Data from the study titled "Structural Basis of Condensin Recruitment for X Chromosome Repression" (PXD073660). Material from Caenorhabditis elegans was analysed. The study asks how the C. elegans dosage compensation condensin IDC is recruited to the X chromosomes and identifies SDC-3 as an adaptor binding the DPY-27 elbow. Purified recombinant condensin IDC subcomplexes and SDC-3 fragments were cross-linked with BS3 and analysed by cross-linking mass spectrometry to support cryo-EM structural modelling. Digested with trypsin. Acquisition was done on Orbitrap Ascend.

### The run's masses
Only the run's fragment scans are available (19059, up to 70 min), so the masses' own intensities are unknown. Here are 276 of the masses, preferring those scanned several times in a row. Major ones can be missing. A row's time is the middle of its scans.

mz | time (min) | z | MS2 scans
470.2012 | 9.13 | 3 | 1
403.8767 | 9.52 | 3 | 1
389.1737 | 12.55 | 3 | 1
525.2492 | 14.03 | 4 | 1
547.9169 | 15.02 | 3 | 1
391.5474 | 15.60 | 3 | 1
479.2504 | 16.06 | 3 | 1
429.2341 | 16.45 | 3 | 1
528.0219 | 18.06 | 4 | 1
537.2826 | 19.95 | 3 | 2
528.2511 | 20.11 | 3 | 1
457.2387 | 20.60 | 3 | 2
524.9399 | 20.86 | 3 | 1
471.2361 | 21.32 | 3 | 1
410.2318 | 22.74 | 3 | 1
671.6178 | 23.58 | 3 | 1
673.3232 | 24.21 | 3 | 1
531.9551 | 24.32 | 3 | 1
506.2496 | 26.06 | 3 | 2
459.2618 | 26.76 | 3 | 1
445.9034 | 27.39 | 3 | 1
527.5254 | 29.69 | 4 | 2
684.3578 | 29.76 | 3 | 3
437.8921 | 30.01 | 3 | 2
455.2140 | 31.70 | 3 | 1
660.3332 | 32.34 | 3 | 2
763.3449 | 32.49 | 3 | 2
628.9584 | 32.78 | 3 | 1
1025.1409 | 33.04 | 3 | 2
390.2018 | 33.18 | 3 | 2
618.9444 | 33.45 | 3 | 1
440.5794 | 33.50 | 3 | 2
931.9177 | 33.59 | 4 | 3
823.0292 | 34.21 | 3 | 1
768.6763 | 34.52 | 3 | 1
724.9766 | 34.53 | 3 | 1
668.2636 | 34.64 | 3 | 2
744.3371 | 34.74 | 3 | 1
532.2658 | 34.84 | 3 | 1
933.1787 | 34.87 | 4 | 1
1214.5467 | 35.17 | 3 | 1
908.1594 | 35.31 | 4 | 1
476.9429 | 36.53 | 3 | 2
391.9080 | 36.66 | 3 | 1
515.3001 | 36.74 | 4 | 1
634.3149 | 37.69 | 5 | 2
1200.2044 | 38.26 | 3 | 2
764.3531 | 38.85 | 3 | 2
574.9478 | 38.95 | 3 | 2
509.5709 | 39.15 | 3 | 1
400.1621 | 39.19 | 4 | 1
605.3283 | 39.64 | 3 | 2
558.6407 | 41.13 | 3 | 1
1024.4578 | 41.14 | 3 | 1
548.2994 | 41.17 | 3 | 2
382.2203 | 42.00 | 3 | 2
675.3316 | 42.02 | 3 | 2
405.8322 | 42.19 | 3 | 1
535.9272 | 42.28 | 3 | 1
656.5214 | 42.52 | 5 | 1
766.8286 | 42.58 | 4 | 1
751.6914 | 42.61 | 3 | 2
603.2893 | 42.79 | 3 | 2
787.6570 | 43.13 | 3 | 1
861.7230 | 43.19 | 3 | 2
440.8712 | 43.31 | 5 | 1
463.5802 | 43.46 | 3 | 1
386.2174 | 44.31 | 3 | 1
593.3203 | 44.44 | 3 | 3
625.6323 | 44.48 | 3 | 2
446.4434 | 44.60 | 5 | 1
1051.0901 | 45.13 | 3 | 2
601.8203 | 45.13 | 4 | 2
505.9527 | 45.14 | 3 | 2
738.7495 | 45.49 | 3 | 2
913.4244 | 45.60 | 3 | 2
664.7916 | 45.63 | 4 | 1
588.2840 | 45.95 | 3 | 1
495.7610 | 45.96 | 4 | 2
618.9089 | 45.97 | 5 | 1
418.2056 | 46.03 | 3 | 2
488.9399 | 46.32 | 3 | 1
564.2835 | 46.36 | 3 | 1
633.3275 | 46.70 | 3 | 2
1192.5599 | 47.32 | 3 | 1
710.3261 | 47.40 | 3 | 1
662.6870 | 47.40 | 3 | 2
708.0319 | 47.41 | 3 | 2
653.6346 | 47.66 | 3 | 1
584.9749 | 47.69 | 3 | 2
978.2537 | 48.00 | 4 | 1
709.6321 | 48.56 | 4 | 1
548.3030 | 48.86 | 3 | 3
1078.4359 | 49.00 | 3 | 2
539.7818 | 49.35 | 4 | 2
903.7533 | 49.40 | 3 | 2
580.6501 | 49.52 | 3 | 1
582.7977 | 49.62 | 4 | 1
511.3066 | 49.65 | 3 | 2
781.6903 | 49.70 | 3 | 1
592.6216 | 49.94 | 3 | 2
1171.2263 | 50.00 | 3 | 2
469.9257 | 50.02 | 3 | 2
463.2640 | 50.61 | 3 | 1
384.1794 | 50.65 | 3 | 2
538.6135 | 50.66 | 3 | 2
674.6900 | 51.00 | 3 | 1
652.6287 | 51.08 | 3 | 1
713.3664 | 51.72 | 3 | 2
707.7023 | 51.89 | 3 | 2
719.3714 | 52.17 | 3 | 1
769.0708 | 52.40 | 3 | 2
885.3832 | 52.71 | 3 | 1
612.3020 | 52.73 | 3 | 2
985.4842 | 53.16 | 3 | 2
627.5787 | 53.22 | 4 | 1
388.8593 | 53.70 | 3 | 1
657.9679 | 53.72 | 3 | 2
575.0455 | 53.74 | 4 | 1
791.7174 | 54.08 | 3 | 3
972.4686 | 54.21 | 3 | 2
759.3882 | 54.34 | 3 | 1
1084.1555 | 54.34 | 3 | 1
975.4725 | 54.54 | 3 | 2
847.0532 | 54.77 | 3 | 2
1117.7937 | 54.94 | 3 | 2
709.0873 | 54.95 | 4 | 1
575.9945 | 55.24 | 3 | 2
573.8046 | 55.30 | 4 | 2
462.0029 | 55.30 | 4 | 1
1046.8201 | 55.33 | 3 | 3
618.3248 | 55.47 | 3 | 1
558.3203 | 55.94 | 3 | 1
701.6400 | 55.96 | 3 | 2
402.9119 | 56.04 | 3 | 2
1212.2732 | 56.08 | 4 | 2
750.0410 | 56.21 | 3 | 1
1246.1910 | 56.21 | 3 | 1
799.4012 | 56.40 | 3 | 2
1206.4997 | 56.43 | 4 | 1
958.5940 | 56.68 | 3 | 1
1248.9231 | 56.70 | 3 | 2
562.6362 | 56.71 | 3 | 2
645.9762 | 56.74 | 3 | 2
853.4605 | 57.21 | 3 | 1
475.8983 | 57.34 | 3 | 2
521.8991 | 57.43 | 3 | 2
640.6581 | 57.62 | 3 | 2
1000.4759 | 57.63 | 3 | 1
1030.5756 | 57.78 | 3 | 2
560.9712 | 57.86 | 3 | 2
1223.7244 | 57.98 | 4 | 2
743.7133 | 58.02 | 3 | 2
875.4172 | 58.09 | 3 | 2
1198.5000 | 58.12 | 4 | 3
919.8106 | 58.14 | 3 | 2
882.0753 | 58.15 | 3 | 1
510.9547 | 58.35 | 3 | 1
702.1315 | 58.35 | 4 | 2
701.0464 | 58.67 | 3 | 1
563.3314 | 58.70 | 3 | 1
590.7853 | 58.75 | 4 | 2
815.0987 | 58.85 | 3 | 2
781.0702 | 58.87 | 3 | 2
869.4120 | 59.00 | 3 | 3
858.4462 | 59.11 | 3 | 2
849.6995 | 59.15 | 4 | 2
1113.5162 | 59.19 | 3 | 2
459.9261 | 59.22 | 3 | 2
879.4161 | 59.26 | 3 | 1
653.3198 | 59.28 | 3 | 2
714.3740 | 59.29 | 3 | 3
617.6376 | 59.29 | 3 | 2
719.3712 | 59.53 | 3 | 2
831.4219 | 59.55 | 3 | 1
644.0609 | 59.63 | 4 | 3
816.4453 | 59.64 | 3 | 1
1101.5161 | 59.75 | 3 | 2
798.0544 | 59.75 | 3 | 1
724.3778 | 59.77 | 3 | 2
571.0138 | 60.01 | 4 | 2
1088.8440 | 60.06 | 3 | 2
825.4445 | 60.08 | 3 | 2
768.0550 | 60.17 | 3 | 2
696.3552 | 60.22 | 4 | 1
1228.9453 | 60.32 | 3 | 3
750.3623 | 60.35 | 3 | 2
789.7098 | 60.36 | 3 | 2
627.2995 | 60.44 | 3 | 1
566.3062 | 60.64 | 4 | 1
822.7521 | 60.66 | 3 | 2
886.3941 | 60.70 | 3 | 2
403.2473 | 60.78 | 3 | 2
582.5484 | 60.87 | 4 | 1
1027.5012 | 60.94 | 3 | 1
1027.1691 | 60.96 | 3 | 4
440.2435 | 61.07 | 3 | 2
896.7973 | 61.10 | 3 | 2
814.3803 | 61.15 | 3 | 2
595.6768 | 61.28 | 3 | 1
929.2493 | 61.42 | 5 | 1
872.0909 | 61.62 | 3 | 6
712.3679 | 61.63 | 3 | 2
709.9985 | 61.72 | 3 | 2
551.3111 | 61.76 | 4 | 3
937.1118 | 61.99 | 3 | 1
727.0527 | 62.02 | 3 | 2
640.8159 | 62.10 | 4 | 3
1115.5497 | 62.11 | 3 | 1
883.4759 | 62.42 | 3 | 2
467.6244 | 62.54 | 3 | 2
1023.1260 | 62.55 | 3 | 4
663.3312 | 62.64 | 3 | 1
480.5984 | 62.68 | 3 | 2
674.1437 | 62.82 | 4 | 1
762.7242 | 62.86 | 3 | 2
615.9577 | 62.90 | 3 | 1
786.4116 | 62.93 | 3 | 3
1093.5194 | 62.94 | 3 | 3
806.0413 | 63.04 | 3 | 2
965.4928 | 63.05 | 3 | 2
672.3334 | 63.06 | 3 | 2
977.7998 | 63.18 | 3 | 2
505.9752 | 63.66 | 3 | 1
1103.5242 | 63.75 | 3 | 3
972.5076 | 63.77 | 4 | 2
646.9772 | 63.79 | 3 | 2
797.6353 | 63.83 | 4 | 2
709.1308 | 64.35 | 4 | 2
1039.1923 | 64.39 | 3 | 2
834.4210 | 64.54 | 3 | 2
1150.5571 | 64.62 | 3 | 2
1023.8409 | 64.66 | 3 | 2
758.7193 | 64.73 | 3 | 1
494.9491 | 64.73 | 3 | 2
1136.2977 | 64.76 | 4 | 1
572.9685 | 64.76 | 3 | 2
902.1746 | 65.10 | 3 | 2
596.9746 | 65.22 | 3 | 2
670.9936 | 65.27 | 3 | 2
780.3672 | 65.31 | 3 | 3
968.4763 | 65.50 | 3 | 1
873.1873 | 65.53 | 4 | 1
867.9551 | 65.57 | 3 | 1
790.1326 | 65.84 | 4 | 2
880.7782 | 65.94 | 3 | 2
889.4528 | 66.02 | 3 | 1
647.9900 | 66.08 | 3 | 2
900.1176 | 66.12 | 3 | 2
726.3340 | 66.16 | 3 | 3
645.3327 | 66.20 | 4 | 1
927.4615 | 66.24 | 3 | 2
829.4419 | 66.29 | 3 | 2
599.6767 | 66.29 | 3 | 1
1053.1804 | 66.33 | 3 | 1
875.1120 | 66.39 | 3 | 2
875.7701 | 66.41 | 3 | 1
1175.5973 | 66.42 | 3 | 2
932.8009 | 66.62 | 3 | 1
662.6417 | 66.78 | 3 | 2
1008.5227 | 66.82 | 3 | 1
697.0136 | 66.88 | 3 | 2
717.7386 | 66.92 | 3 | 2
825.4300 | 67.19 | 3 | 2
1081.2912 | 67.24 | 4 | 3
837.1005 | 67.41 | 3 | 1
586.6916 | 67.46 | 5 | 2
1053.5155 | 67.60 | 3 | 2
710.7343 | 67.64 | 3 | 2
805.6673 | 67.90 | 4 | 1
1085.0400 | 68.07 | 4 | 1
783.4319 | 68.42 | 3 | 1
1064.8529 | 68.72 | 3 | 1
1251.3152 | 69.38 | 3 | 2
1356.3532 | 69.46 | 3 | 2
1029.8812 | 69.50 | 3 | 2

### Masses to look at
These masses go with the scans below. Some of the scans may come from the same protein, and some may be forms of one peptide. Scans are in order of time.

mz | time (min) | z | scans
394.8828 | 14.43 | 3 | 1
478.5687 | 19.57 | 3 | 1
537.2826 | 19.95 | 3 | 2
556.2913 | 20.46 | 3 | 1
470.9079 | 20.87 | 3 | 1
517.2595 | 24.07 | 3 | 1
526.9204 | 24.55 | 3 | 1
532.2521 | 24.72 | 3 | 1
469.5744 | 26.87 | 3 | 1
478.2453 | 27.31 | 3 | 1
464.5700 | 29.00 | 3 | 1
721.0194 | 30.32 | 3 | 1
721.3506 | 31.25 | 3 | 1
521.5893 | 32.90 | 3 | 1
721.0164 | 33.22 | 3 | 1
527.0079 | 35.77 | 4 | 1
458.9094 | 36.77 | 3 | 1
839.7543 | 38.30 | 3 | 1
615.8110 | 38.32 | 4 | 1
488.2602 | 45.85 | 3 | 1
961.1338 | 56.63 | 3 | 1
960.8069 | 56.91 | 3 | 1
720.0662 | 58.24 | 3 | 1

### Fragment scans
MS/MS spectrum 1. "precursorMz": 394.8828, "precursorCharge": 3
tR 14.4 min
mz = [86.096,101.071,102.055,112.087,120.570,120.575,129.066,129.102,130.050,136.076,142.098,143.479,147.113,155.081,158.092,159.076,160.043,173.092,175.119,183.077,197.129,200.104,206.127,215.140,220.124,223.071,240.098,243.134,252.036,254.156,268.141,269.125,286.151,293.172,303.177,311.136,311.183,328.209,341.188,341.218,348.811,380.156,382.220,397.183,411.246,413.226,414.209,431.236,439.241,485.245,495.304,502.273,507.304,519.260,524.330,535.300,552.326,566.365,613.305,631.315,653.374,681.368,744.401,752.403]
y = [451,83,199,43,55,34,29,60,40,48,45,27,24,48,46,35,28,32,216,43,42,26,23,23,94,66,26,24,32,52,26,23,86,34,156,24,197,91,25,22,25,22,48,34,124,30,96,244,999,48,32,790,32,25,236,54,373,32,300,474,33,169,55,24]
Rank 1: (cam)-RPQIEAQQR (70%)
Source protein: Mitotic chromosome and X-chromosome-associated protein mix-1 (mix-1, Q09591), if the peptide is right
Fragment ions:
175.119 y1
303.177 y2
431.236 y3
502.273 y4
631.315 y5
744.401 y6
311.183 b2
439.241 b3
220.124 b3^2+
552.326 b4
681.368 b5
341.188 b5^2+
752.403 b6
158.092 y1-NH3
286.151 y2-NH3
413.226 y3-H2O
414.209 y3-NH3
485.245 y4-NH3
613.305 y5-H2O
293.172 b2-H2O
535.300 b4-NH3
411.246 a3
524.330 a4
653.374 a5
200.104 int. AQ
215.140 int. IE-CO
243.134 int. IE
86.096 immonium L/I
101.071 immonium Q
102.055 immonium E
112.087 immonium R-NH3

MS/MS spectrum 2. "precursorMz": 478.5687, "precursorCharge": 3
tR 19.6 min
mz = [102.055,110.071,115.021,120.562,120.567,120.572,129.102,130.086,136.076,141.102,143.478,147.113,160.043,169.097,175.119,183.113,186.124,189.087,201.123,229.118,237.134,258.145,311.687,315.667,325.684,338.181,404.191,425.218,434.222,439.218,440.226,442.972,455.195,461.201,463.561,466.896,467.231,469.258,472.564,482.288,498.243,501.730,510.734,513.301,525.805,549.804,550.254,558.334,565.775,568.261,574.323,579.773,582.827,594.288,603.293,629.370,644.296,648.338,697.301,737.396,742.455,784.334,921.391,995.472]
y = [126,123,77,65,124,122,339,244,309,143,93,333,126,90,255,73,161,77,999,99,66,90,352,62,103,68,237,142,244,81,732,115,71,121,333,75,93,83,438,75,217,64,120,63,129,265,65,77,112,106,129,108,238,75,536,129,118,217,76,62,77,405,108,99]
Rank 1: DLK(cam)VHSEEYEK (90%)
Source protein: Mitotic chromosome and X-chromosome-associated protein mix-1 (mix-1, Q09591)
Fragment ions:
147.113 y1
439.218 y3
568.261 y4
697.301 y5
784.334 y6
921.391 y7
461.201 y7^2+
510.734 y8^2+
603.293 y9^2+
440.226 y10^3+
229.118 b2
513.301 b4
325.684 b5^2+
737.396 b6
995.472 b8
498.243 b8^2+
579.773 b9^2+
644.296 b10^2+
129.102 y1-H2O
130.086 y1-NH3
258.145 y2-H2O
550.254 y4-H2O
501.730 y8-H2O^2+
594.288 y9-H2O^2+
201.123 a2
472.564 parent-H2O^3+
237.134 int. VH
102.055 immonium E
110.071 immonium H
136.076 immonium Y

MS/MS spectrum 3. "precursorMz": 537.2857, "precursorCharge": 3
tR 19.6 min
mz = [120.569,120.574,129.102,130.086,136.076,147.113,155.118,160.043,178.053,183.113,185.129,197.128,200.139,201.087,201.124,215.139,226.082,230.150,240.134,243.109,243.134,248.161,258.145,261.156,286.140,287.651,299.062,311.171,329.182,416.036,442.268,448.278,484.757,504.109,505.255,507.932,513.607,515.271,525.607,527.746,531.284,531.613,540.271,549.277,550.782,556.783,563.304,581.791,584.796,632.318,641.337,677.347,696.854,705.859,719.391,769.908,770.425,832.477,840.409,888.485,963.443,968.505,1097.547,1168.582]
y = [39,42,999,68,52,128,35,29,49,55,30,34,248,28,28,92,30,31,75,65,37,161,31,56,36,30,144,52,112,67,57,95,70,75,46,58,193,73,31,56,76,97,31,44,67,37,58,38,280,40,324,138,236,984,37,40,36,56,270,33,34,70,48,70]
Rank 1: AKEIAEKYNDTVTK (99%)
Source protein: Mitotic chromosome and X-chromosome-associated protein mix-1 (mix-1, Q09591)
Fragment ions:
147.113 y1
248.161 y2
448.278 y4
563.304 y5
677.347 y6
840.409 y7
968.505 y8
484.757 y8^2+
1097.547 y9
549.277 y9^2+
1168.582 y10
584.796 y10^2+
641.337 y11^2+
705.859 y12^2+
769.908 y13^2+
513.607 y13^3+
200.139 b2
329.182 b3
442.268 b4
581.791 b10^2+
632.318 b11^2+
129.102 y1-H2O
130.086 y1-NH3
230.150 y2-H2O
540.271 y9-H2O^2+
696.854 y12-H2O^2+
183.113 b2-NH3
311.171 b3-H2O
515.271 b9-H2O^2+
531.284 parent-H2O^3+
531.613 parent-NH3^3+
185.129 int. IA
201.087 int. AE
201.124 int. TV
215.139 int. EI-CO
240.134 int. KE-H2O
243.134 int. EI
258.145 int. KE
136.076 immonium Y

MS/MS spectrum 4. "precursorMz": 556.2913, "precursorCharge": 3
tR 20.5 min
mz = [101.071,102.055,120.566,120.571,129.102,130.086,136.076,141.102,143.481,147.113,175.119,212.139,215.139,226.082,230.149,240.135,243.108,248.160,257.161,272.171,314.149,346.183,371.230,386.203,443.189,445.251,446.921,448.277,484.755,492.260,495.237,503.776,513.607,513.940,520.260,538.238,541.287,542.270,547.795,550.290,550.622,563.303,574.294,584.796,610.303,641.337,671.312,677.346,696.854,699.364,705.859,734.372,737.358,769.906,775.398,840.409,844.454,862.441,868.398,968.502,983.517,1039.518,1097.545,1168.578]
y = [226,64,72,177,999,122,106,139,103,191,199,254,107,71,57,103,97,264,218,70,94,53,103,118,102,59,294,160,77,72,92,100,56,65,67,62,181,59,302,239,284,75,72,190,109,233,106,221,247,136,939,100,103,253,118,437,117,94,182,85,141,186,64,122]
Compared with scan 3, this peptide measures about 57.02 Da heavier. Recurring here: that scan's y8^2+, y9, y10, y10^2+, y11^2+, y12^2+, y13^2+ and y13^3+. Moved by the same mass, divided by the ion's charge: that scan's b2 to 257.161, b3 to 386.203, b10^2+ to 610.303.
Rank 1: (cam)-AKEIAEKYNDTVTK (65%) / AK(cam)EIAEKYNDTVTK (20%)
The peaks do not settle the modification site.
Source protein: Mitotic chromosome and X-chromosome-associated protein mix-1 (mix-1, Q09591)
Fragment ions (top candidate):
147.113 y1
248.160 y2
448.277 y4
563.303 y5
677.346 y6
840.409 y7
968.502 y8
484.755 y8^2+
1097.545 y9
1168.578 y10
584.796 y10^2+
641.337 y11^2+
705.859 y12^2+
769.906 y13^2+
513.607 y13^3+
257.161 b2
386.203 b3
699.364 b6
610.303 b10^2+
129.102 y1-H2O
130.086 y1-NH3
230.149 y2-H2O
696.854 y12-H2O^2+
240.135 b2-NH3
120.571 b2-NH3^2+
101.071 a1
550.290 parent-H2O^3+
550.622 parent-NH3^3+
371.230 int. KEI
102.055 immonium E
136.076 immonium Y
513.940 y13^3+ iso1

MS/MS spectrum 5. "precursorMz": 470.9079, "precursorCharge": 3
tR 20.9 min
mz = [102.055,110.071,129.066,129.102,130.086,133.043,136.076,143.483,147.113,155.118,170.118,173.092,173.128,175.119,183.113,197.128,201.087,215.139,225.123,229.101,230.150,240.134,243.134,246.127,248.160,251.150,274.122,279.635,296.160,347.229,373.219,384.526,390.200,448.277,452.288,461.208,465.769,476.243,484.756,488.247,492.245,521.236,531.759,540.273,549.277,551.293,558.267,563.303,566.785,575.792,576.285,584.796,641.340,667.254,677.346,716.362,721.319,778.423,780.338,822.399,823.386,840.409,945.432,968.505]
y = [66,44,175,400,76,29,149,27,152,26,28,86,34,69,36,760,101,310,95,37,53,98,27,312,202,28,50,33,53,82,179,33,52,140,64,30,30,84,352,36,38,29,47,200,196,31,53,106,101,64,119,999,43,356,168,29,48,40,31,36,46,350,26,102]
Compared with scan 3, this peptide measures about 199.13 Da lighter. Recurring here: that scan's y5, y6, y7, y8, y8^2+, y9^2+, y10^2+ and y11^2+. Moved by the same mass: scan 3's b4 to 243.134 (b2 here).
Rank 1: EIAEKYNDTVTK (99%)
Source protein: Mitotic chromosome and X-chromosome-associated protein mix-1 (mix-1, Q09591)
Fragment ions:
147.113 y1
248.160 y2
347.229 y3
448.277 y4
563.303 y5
677.346 y6
840.409 y7
968.505 y8
484.756 y8^2+
549.277 y9^2+
584.796 y10^2+
390.200 y10^3+
641.340 y11^2+
243.134 b2
129.102 y1-H2O
130.086 y1-NH3
230.150 y2-H2O
822.399 y7-H2O
823.386 y7-NH3
476.243 y8-NH3^2+
540.273 y9-H2O^2+
575.792 y10-H2O^2+
576.285 y10-NH3^2+
225.123 b2-H2O
296.160 b3-H2O
716.362 b6-H2O
945.432 b8-H2O
102.055 a1
215.139 a2
173.092 int. AE-CO
201.087 int. AE
492.245 int. AEKY
521.236 int. KYND
136.076 immonium Y

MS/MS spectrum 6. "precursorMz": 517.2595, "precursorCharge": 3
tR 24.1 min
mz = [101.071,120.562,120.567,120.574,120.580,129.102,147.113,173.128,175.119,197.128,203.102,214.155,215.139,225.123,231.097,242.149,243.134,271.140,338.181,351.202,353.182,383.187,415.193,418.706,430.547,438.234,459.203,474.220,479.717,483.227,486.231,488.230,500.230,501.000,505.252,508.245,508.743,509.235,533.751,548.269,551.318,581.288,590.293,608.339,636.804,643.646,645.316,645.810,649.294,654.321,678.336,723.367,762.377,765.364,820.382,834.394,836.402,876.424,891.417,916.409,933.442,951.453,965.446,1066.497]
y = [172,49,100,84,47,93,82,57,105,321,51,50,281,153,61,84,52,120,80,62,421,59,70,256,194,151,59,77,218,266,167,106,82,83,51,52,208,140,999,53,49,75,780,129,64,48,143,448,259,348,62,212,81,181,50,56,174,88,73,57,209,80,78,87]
Rank 1: ELQLTEASSQKC(cam)R (99%)
Source protein: Mitotic chromosome and X-chromosome-associated protein mix-1 (mix-1, Q09591)
Fragment ions:
175.119 y1
678.336 y5
765.364 y6
383.187 y6^2+
836.402 y7
418.706 y7^2+
965.446 y8
483.227 y8^2+
1066.497 y9
533.751 y9^2+
590.293 y10^2+
654.321 y11^2+
243.134 b2
474.220 y8-H2O^2+
581.288 y10-H2O^2+
645.316 y11-H2O^2+
645.810 y11-NH3^2+
225.123 b2-H2O
353.182 b3-H2O
215.139 a2
203.102 int. TE-CO
214.155 int. LQ-CO
231.097 int. TE
242.149 int. LQ
101.071 immonium Q

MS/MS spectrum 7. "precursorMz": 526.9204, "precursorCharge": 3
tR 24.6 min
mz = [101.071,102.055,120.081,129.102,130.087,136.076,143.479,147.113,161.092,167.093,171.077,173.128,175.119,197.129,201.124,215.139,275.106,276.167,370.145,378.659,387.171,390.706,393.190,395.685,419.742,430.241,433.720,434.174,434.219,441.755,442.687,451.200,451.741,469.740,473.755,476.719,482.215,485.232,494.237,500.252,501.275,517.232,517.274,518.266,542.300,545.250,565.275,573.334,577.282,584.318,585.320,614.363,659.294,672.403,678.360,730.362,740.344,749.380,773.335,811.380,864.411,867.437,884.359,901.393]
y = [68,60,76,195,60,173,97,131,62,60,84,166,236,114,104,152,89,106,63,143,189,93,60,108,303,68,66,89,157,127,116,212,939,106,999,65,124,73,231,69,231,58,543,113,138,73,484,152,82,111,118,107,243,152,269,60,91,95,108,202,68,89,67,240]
Rank 1: C(cam)RDLNNQLATAM(ox)R (99%)
Source protein: Mitotic chromosome and X-chromosome-associated protein mix-1 (mix-1, Q09591)
Fragment ions:
175.119 y1
393.190 y3
494.237 y4
565.275 y5
678.360 y6
545.250 b4
659.294 b5
773.335 b6
387.171 b6^2+
901.393 b7
451.200 b7^2+
430.241 y4-CH4SO
501.275 y5-CH4SO
614.363 y6-CH4SO
378.659 b6-NH3^2+
884.359 b7-NH3
442.687 b7-NH3^2+
101.071 immonium Q

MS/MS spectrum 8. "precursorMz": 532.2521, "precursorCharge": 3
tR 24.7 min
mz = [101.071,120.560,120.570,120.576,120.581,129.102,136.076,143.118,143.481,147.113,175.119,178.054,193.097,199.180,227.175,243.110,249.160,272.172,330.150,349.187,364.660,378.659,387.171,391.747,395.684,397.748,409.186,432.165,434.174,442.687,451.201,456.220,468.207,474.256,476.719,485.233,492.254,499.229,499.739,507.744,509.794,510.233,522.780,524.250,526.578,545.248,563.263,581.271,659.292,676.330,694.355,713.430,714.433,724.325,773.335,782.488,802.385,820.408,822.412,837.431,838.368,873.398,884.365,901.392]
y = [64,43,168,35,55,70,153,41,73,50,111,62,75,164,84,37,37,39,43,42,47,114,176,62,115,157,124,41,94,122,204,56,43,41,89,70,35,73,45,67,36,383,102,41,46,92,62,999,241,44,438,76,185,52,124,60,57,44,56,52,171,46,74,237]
Relative to scan 7, the neutral mass is about 16.00 Da heavier. Shared peaks include that scan's b4, b5, b6, b6^2+, b7, b7^2+ and y1. Shifted by that mass: scan 7's y3 to 409.186, y4 to 510.233, y5 to 581.271, y6 to 694.355.
Rank 1: C(cam)RDLNNQLATAM(diox)R (90%)
Source protein: Mitotic chromosome and X-chromosome-associated protein mix-1 (mix-1, Q09591)
Fragment ions:
175.119 y1
409.186 y3
510.233 y4
581.271 y5
694.355 y6
822.412 y7
432.165 b3
545.248 b4
659.292 b5
330.150 b5^2+
773.335 b6
387.171 b6^2+
901.392 b7
451.201 b7^2+
507.744 b8^2+
563.263 y5-H2O
378.659 b6-NH3^2+
884.365 b7-NH3
442.687 b7-NH3^2+
499.229 b8-NH3^2+
873.398 a7
526.578 parent-NH3^3+
243.110 int. NQ
101.071 immonium Q

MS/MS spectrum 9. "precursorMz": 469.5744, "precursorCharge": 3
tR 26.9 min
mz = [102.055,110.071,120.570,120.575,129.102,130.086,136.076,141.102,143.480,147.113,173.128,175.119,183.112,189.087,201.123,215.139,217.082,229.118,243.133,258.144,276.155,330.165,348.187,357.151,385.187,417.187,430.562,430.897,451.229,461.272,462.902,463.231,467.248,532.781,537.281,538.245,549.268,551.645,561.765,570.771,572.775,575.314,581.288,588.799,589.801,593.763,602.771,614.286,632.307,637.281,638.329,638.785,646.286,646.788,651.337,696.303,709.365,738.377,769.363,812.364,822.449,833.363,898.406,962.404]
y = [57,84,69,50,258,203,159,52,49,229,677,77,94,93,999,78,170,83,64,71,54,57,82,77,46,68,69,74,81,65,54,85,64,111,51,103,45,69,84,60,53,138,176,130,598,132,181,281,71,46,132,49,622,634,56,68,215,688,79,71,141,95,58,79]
Rank 1: DLNNQLATAM(diox)RK (85%)
Source protein: Mitotic chromosome and X-chromosome-associated protein mix-1 (mix-1, Q09591)
Fragment ions:
147.113 y1
537.281 y4
638.329 y5
709.365 y6
822.449 y7
532.781 y9^2+
589.801 y10^2+
229.118 b2
129.102 y1-H2O
130.086 y1-NH3
467.248 y8-NH3^2+
581.288 y10-NH3^2+
201.123 a2
357.151 int. NNQ

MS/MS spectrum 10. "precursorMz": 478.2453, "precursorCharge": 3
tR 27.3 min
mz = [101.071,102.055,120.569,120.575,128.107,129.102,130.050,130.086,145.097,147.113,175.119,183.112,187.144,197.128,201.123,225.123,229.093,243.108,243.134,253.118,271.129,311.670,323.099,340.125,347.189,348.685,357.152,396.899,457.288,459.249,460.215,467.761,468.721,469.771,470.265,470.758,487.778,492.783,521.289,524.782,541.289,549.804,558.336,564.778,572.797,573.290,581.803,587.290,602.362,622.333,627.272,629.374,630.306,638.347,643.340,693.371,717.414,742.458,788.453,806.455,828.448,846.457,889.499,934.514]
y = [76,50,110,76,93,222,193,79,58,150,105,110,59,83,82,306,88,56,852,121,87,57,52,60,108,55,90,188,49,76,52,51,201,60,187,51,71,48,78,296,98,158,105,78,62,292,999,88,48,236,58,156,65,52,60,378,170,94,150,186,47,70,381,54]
Rank 1: (ac)-DLNNQLATAM(ox)RK (80%)
Source protein: Mitotic chromosome and X-chromosome-associated protein mix-1 (mix-1, Q09591), if the peptide is right
Fragment ions:
147.113 y1
521.289 y4
622.333 y5
311.670 y5^2+
693.371 y6
347.189 y6^2+
806.455 y7
934.514 y8
467.761 y8^2+
524.782 y9^2+
581.803 y10^2+
638.347 y11^2+
271.129 b2
627.272 b5
129.102 y1-H2O
130.086 y1-NH3
457.288 y4-CH4SO
558.336 y5-CH4SO
629.374 y6-CH4SO
742.458 y7-CH4SO
459.249 y8-NH3^2+
492.783 y9-CH4SO^2+
549.804 y10-CH4SO^2+
572.797 y10-H2O^2+
573.290 y10-NH3^2+
253.118 b2-H2O
130.050 a1
243.134 a2
229.093 int. NN
243.108 int. NQ
357.152 int. NNQ
101.071 immonium Q

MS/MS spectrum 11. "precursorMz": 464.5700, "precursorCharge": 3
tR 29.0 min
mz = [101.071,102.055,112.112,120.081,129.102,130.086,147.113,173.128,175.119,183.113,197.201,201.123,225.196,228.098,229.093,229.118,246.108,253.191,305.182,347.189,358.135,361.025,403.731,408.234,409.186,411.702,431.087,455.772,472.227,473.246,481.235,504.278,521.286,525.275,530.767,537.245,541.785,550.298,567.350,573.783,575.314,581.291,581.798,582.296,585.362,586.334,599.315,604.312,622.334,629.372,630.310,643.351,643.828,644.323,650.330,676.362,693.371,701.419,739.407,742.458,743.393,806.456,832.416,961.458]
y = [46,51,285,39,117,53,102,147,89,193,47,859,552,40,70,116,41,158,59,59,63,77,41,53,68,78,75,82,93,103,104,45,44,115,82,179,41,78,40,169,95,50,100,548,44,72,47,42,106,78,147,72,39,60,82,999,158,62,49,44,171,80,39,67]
Against scan 9, this peptide measures about 15.01 Da lighter. Shared peaks include that scan's b2 and y1. Moved by the same mass, divided by the ion's charge: scan 9's y9^2+ to 525.275, y10^2+ to 582.296.
Rank 1: DLNN(deam)QLATAM(ox)RK (65%) / DLNNQ(deam)LATAM(ox)RK (30%)
The peaks do not settle the modification site.
Source protein: Mitotic chromosome and X-chromosome-associated protein mix-1 (mix-1, Q09591)
Fragment ions (top candidate):
147.113 y1
521.286 y4
622.334 y5
693.371 y6
347.189 y6^2+
806.456 y7
403.731 y7^2+
525.275 y9^2+
582.296 y10^2+
229.118 b2
129.102 y1-H2O
130.086 y1-NH3
629.372 y6-CH4SO
742.458 y7-CH4SO
550.298 y10-CH4SO^2+
573.783 y10-NH3^2+
201.123 a2
358.135 int. NN(deam)Q
101.071 immonium Q

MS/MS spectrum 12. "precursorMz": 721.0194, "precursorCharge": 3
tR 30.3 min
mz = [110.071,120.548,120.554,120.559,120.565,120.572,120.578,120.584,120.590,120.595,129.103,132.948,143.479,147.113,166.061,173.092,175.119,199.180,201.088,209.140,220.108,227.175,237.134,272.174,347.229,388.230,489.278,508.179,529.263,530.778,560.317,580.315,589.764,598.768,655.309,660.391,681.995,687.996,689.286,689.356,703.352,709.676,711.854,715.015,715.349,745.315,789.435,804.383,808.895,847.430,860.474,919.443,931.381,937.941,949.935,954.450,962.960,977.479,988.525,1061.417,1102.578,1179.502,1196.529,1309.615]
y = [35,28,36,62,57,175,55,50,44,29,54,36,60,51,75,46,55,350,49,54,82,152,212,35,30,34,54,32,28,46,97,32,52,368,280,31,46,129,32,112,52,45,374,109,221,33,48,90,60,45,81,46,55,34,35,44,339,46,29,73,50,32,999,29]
Rank 1: VHSEEYE(cam)KNQAEIEATVK (55%) / VHSEEYEK(cam)NQAEIEATVK (10%) / VHSE(cam)EYEKNQAEIEATVK (5%) / VHSEE(cam)YEKNQAEIEATVK (5%)
The peaks do not settle the modification site.
Source protein: Mitotic chromosome and X-chromosome-associated protein mix-1 (mix-1, Q09591), if the peptide is right
Fragment ions (top candidate):
147.113 y1
347.229 y3
660.391 y6
789.435 y7
860.474 y8
988.525 y9
1102.578 y10
919.443 y15^2+
962.960 y16^2+
687.996 y17^3+
237.134 b2
745.315 b6
931.381 b7
129.103 y1-H2O
954.450 y16-NH3^2+
209.140 a2
715.015 parent-H2O^3+
715.349 parent-NH3^3+
110.071 immonium H

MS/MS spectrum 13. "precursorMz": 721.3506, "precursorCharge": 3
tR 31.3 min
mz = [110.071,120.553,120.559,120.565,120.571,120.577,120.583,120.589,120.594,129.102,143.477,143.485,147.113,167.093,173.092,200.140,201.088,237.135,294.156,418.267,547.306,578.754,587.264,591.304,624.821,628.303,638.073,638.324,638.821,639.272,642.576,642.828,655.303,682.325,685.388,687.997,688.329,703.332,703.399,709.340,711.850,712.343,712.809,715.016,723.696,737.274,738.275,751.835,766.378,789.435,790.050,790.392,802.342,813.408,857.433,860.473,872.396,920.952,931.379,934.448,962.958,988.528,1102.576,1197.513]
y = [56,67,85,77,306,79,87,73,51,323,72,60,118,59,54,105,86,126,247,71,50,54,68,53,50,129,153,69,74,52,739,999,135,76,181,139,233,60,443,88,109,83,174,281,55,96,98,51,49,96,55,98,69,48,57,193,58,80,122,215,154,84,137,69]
Rank 1: VHSEEYEK(cm)NQAEIEATVK (35%)
Source protein: Mitotic chromosome and X-chromosome-associated protein mix-1 (mix-1, Q09591), if the peptide is right
Fragment ions:
147.113 y1
418.267 y4
547.306 y5
789.435 y7
860.473 y8
988.528 y9
1102.576 y10
688.329 y17^3+
237.135 b2
129.102 y1-H2O
578.754 b9-H2O^2+
110.071 immonium H

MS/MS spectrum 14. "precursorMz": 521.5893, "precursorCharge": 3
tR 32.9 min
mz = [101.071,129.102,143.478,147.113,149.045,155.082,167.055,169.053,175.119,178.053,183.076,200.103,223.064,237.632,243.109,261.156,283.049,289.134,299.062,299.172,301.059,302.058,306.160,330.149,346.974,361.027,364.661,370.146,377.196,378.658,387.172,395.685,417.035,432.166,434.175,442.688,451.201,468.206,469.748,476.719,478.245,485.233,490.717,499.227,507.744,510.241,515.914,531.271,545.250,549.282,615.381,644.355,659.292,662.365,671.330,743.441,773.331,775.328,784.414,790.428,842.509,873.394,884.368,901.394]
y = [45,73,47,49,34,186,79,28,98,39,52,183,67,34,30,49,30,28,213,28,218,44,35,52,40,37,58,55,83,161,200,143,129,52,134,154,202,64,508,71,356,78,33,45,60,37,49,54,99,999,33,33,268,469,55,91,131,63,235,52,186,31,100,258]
Against scan 7, this peptide measures about 15.99 Da lighter. Recurring here: that scan's b4, b5, b6, b6^2+, b7, b7^2+ and y1. Moved by the same mass: scan 7's y3 to 377.196, y4 to 478.245, y5 to 549.282, y6 to 662.365.
Rank 1: C(cam)RDLNNQLATAMR (99%)
Source protein: Mitotic chromosome and X-chromosome-associated protein mix-1 (mix-1, Q09591)
Fragment ions:
175.119 y1
306.160 y2
377.196 y3
478.245 y4
549.282 y5
662.365 y6
790.428 y7
432.166 b3
545.250 b4
659.292 b5
330.149 b5^2+
773.331 b6
387.172 b6^2+
901.394 b7
451.201 b7^2+
507.744 b8^2+
289.134 y2-NH3
531.271 y5-H2O
644.355 y6-H2O
378.658 b6-NH3^2+
884.368 b7-NH3
442.688 b7-NH3^2+
499.227 b8-NH3^2+
873.394 a7
515.914 parent-NH3^3+
243.109 int. NQ
101.071 immonium Q

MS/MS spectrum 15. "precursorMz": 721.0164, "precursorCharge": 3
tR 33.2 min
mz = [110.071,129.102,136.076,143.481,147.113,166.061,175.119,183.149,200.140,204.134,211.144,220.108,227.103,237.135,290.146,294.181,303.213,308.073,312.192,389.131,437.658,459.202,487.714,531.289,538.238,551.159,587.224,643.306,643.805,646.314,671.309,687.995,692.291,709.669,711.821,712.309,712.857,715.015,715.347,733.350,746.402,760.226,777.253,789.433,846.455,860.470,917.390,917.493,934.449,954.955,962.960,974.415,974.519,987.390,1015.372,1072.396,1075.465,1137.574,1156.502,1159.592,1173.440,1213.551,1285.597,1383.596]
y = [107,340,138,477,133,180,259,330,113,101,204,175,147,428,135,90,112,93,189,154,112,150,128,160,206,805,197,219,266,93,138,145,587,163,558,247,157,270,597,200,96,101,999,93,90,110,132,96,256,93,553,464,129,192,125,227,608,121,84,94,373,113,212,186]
Rank 1: VHSEEYEKNQAE(cam)IEATVK (15%) / VHSEEYEKNQAEIE(cam)ATVK (15%)
The peaks do not settle the modification site.
Source protein: Mitotic chromosome and X-chromosome-associated protein mix-1 (mix-1, Q09591), if the peptide is right
Fragment ions (top candidate):
147.113 y1
846.455 y7
917.493 y8
1159.592 y10
962.960 y16^2+
687.995 y17^3+
237.135 b2
129.102 y1-H2O
715.015 parent-H2O^3+
715.347 parent-NH3^3+
110.071 immonium H
136.076 immonium Y

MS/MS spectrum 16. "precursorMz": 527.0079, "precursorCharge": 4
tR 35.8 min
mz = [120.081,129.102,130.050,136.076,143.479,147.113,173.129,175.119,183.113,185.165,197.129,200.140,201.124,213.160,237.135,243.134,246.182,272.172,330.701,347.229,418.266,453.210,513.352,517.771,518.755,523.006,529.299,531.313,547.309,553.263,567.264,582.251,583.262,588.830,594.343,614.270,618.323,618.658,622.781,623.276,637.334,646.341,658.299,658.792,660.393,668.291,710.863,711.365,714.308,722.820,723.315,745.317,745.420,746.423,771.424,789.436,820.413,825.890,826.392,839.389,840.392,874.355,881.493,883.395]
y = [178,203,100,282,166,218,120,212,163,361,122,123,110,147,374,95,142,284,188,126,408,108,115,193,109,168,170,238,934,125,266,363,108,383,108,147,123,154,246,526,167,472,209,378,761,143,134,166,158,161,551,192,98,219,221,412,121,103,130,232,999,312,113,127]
Rank 1: VHSEEYEKN(deam)QAEIEATVK (55%) / VHSEEYEKNQ(deam)AEIEATVK (25%) / VHSEEYEKNQAEIEATVK selected as M+1 (15%)
Source protein: Mitotic chromosome and X-chromosome-associated protein mix-1 (mix-1, Q09591)
Fragment ions (top candidate):
147.113 y1
246.182 y2
347.229 y3
418.266 y4
547.309 y5
660.393 y6
330.701 y6^2+
789.436 y7
237.135 b2
453.210 b4
582.251 b5
745.317 b6
874.355 b7
623.276 b10^2+
658.792 b11^2+
723.315 b12^2+
129.102 y1-H2O
201.124 y4-NH3^2+
529.299 y5-H2O
771.424 y7-H2O
614.270 b10-H2O^2+
714.308 b12-H2O^2+
243.134 int. EI
136.076 immonium Y

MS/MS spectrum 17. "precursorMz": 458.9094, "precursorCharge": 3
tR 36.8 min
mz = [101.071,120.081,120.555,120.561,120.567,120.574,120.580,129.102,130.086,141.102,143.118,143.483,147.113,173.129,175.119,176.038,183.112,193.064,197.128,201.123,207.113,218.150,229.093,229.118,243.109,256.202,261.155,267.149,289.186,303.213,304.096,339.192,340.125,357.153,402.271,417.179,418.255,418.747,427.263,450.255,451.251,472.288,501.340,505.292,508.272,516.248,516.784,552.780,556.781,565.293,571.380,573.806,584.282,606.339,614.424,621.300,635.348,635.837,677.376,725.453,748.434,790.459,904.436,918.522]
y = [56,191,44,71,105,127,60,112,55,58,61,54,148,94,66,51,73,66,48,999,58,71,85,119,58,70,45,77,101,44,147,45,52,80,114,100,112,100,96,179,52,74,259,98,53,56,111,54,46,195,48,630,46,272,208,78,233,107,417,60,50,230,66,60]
Against scan 9, this peptide measures about 32.00 Da lighter. Recurring here: that scan's b2 and y1. Moved by the same mass, divided by the ion's charge: that scan's y4 to 505.292, y5 to 606.339, y6 to 677.376, y7 to 790.459, y9^2+ to 516.784.
Rank 1: DLNNQLATAMRK (99%)
Source protein: Mitotic chromosome and X-chromosome-associated protein mix-1 (mix-1, Q09591)
Fragment ions:
147.113 y1
303.213 y2
505.292 y4
606.339 y5
677.376 y6
339.192 y6^2+
790.459 y7
918.522 y8
516.784 y9^2+
573.806 y10^2+
229.118 b2
129.102 y1-H2O
130.086 y1-NH3
451.251 y8-NH3^2+
508.272 y9-NH3^2+
565.293 y10-NH3^2+
201.123 a2
229.093 int. NN
243.109 int. NQ
357.153 int. NNQ
101.071 immonium Q

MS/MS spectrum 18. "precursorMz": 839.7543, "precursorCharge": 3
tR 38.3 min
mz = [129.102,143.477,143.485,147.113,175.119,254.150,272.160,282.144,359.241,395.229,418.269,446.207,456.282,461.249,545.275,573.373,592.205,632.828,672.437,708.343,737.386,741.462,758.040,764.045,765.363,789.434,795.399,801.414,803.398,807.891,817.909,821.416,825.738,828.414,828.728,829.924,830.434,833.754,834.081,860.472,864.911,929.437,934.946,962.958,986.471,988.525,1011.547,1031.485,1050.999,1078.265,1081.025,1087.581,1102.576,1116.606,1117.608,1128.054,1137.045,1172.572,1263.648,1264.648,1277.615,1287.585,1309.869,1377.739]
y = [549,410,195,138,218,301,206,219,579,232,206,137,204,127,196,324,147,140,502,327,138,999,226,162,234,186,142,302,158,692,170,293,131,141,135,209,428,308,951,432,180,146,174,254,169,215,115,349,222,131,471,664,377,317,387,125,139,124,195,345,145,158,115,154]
Rank 1: DLKVHSEEYE(cam)KNQAEIEATVK (20%) / DLKVHSE(cam)EYEKNQAEIEATVK (20%) / DLKVHSEE(cam)YEKNQAEIEATVK (20%) / DLKVH(cam)SEEYEKNQAEIEATVK (10%)
The peaks do not settle the modification site.
Source protein: Mitotic chromosome and X-chromosome-associated protein mix-1 (mix-1, Q09591), if the peptide is right
Fragment ions (top candidate):
147.113 y1
418.269 y4
789.434 y7
860.472 y8
988.525 y9
1102.576 y10
962.958 y16^2+
1031.485 y17^2+
1081.025 y18^2+
801.414 y20^3+
456.282 b4
1287.585 b10
708.343 b11^2+
765.363 b12^2+
864.911 b14^2+
929.437 b15^2+
129.102 y1-H2O
833.754 parent-H2O^3+
834.081 parent-NH3^3+
254.150 int. ATV-H2O
272.160 int. ATV

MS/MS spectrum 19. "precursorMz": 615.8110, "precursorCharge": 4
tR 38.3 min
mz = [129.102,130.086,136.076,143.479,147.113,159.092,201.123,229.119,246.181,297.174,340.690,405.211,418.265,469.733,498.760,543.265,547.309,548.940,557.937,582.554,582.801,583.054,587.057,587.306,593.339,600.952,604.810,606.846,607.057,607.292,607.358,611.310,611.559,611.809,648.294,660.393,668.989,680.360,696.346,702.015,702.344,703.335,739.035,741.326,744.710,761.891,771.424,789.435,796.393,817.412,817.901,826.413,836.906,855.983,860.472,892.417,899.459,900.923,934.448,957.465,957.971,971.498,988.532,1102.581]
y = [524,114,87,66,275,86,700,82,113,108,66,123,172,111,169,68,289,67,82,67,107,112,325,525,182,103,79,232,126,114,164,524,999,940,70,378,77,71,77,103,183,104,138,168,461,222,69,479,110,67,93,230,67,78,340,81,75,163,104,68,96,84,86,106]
Rank 1: DLKVHSEEYEKNQAEIEATVK (99%)
Source protein: Mitotic chromosome and X-chromosome-associated protein mix-1 (mix-1, Q09591)
Fragment ions:
147.113 y1
246.181 y2
418.265 y4
547.309 y5
660.393 y6
789.435 y7
860.472 y8
988.532 y9
1102.581 y10
761.891 y13^2+
826.413 y14^2+
934.448 y16^2+
668.989 y17^3+
702.015 y18^3+
744.710 y19^3+
587.057 y20^4+
229.119 b2
593.339 b5
297.174 b5^2+
340.690 b6^2+
405.211 b7^2+
469.733 b8^2+
557.937 b14^3+
900.923 b15^2+
600.952 b15^3+
957.465 b16^2+
129.102 y1-H2O
130.086 y1-NH3
771.424 y7-H2O
971.498 y9-NH3
817.412 y14-H2O^2+
817.901 y14-NH3^2+
892.417 b15-NH3^2+
201.123 a2
611.310 parent-H2O^4+
611.559 parent-NH3^4+
136.076 immonium Y
587.306 y20^4+ iso1
611.809 parent-NH3^4+ iso1
702.344 y18^3+ iso1
957.971 b16^2+ iso1

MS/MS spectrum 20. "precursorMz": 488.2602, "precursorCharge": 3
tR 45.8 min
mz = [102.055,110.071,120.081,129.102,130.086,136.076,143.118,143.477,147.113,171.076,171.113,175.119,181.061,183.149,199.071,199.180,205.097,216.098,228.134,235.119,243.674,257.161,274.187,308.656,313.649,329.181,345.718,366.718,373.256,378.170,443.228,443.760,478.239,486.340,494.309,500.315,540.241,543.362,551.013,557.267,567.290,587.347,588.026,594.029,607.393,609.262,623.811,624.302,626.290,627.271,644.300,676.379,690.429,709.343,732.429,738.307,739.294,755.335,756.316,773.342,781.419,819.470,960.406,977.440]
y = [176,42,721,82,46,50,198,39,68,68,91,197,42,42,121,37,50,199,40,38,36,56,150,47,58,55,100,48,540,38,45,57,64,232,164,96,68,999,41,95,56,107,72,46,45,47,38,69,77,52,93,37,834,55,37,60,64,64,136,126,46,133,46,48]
Rank 1: TNINNSEFGIVVR (99%)
Source protein: Mitotic chromosome and X-chromosome-associated protein mix-1 (mix-1, Q09591)
Fragment ions:
175.119 y1
274.187 y2
373.256 y3
486.340 y4
243.674 y4^2+
543.362 y5
690.429 y6
345.718 y6^2+
819.470 y7
216.098 b2
329.181 b3
443.228 b4
557.267 b5
644.300 b6
773.342 b7
977.440 b9
257.161 y2-NH3
199.071 b2-NH3
540.241 b5-NH3
626.290 b6-H2O
627.271 b6-NH3
755.335 b7-H2O
756.316 b7-NH3
960.406 b9-NH3
143.118 int. GI-CO
171.113 int. GI
205.097 int. FG
228.134 int. NI
102.055 immonium E
120.081 immonium F

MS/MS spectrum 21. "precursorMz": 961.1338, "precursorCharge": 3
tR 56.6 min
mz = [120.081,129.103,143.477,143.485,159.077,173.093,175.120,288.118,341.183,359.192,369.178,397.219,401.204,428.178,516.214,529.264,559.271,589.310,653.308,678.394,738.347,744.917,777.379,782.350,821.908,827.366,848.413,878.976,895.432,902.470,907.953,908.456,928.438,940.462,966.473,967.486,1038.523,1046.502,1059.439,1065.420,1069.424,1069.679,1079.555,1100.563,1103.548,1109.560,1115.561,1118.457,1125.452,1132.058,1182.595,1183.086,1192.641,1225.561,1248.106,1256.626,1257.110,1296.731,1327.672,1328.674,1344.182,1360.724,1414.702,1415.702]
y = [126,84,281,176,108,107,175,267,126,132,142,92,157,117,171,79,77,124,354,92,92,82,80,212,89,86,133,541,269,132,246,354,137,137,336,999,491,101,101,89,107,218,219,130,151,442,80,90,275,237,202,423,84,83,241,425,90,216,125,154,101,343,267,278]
Rank 1: TN(deam)GIMTGGYNDPGNKPALIALEPM(ox)YAR (95%)
Source protein: Mitotic chromosome and X-chromosome-associated protein mix-1 (mix-1, Q09591)
Fragment ions:
175.120 y1
653.308 y5
782.350 y6
895.432 y7
966.473 y8
1079.555 y9
1192.641 y10
1360.724 y12
744.917 y13^2+
878.976 y16^2+
1103.548 y20^2+
1132.058 y21^2+
1182.595 y22^2+
1248.106 y23^2+
1125.452 b11
589.310 y5-CH4SO
902.470 y8-CH4SO
1296.731 y12-CH4SO
369.178 b4-H2O
397.219 int. PGNK

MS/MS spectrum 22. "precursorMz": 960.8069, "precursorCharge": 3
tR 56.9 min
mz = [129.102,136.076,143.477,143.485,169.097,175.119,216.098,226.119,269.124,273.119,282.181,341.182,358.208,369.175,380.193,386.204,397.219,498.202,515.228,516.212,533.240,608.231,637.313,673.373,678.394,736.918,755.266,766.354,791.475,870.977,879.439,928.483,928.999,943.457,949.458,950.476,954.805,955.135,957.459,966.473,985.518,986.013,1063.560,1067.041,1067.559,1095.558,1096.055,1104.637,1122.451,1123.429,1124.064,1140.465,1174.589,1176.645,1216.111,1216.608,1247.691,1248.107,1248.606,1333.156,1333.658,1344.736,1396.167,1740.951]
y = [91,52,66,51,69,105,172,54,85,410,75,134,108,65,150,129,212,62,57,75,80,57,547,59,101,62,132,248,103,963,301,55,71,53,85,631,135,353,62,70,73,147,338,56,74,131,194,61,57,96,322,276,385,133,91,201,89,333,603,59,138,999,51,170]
Rank 1: TNGIM(ox)TGGYNDPGNKPALIALEPMYAR (99%)
Source protein: Mitotic chromosome and X-chromosome-associated protein mix-1 (mix-1, Q09591)
Fragment ions:
175.119 y1
637.313 y5
766.354 y6
879.439 y7
950.476 y8
1063.560 y9
1176.645 y10
1247.691 y11
1344.736 y12
736.918 y13^2+
1740.951 y16
870.977 y16^2+
928.483 y17^2+
985.518 y18^2+
1067.041 y19^2+
1095.558 y20^2+
1124.064 y21^2+
1174.589 y22^2+
1248.107 y23^2+
1333.156 y25^2+
216.098 b2
273.119 b3
386.204 b4
533.240 b5
1140.465 b11
1216.111 y23-CH4SO^2+
369.175 b4-NH3
515.228 b5-H2O
516.212 b5-NH3
1122.451 b11-H2O
1123.429 b11-NH3
957.459 b19-NH3^2+
358.208 a4
954.805 parent-H2O^3+
955.135 parent-NH3^3+
169.097 int. PA
269.124 int. PGN
282.181 int. PAL
397.219 int. PGNK
136.076 immonium Y
986.013 y18^2+ iso1
1096.055 y20^2+ iso1
1216.608 y23-CH4SO^2+ iso1
1248.606 y23^2+ iso1
1333.658 y25^2+ iso1

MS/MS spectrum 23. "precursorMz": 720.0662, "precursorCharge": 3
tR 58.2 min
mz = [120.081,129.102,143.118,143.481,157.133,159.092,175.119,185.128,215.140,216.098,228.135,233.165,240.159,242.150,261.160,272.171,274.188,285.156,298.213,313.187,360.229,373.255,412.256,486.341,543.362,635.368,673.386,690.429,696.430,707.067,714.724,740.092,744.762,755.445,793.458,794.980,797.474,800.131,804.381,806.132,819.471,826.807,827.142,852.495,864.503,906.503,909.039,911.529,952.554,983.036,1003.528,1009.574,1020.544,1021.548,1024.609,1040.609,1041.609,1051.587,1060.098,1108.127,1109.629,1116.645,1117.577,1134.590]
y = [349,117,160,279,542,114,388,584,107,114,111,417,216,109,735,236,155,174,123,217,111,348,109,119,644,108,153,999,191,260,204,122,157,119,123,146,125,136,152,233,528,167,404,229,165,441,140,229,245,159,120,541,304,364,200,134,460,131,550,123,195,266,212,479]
Compared with scan 20, the neutral mass is about 695.42 Da heavier. Shared peaks include scan 20's y1, y2, y3, y4, y5, y6 and y7. Moved by the same mass: scan 20's b2 to 911.529 (b8 here), b3 to 1024.609 (b9 here).
Rank 1: KLAQVK(fo)TNINNSEFGIVVR (85%)
Source protein: Mitotic chromosome and X-chromosome-associated protein mix-1 (mix-1, Q09591)
Fragment ions:
175.119 y1
274.188 y2
373.255 y3
486.341 y4
543.362 y5
690.429 y6
819.471 y7
906.503 y8
1020.544 y9
1134.590 y10
911.529 b8
1024.609 b9
1003.528 y9-NH3
313.187 int. LAQ
412.256 int. LAQV
120.081 immonium F
1021.548 y9 iso1

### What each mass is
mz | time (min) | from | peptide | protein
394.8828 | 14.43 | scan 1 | (cam)-RPQIEAQQR (uncertain) | mix-1, if the peptide is right
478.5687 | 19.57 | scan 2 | DLK(cam)VHSEEYEK | mix-1
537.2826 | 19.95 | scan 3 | AKEIAEKYNDTVTK | mix-1
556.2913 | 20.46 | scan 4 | (cam)-AKEIAEKYNDTVTK (site uncertain) | mix-1
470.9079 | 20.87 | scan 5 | EIAEKYNDTVTK | mix-1
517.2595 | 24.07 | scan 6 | ELQLTEASSQKC(cam)R | mix-1
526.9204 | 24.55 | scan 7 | C(cam)RDLNNQLATAM(ox)R | mix-1
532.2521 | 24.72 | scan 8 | C(cam)RDLNNQLATAM(diox)R | mix-1
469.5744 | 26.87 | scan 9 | DLNNQLATAM(diox)RK | mix-1
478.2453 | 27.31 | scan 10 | (ac)-DLNNQLATAM(ox)RK (uncertain) | mix-1, if the peptide is right
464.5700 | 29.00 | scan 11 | DLNN(deam)QLATAM(ox)RK (site uncertain) | mix-1
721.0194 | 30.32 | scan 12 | VHSEEYE(cam)KNQAEIEATVK (uncertain) | mix-1, if the peptide is right
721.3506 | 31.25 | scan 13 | VHSEEYEK(cm)NQAEIEATVK (only a guess) | mix-1, if the peptide is right
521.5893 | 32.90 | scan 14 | C(cam)RDLNNQLATAMR | mix-1
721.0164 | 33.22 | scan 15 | VHSEEYEKNQAE(cam)IEATVK (only a guess) | mix-1, if the peptide is right
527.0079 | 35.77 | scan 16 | VHSEEYEKN(deam)QAEIEATVK (modification uncertain) | mix-1
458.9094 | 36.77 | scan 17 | DLNNQLATAMRK | mix-1
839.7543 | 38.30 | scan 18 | DLKVHSEEYE(cam)KNQAEIEATVK (only a guess) | mix-1, if the peptide is right
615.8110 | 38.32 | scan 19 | DLKVHSEEYEKNQAEIEATVK | mix-1
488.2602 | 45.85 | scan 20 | TNINNSEFGIVVR | mix-1
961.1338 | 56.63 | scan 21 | TN(deam)GIMTGGYNDPGNKPALIALEPM(ox)YAR | mix-1
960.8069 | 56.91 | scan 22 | TNGIM(ox)TGGYNDPGNKPALIALEPMYAR | mix-1
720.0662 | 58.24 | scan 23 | KLAQVK(fo)TNINNSEFGIVVR | mix-1

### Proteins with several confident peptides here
- Scans 2, 3, 4, 5, 6, 7, 8, 9, 11, 14, 16, 17, 19, 20, 21, 22 and 23: 11 peptides of Mitotic chromosome and X-chromosome-associated protein mix-1 (mix-1, Q09591). These scans cover residues 606-619, 673-699 and 716-779 of its 1244 residues. Scans 1, 10, 12, 13, 15 and 18 may belong here too.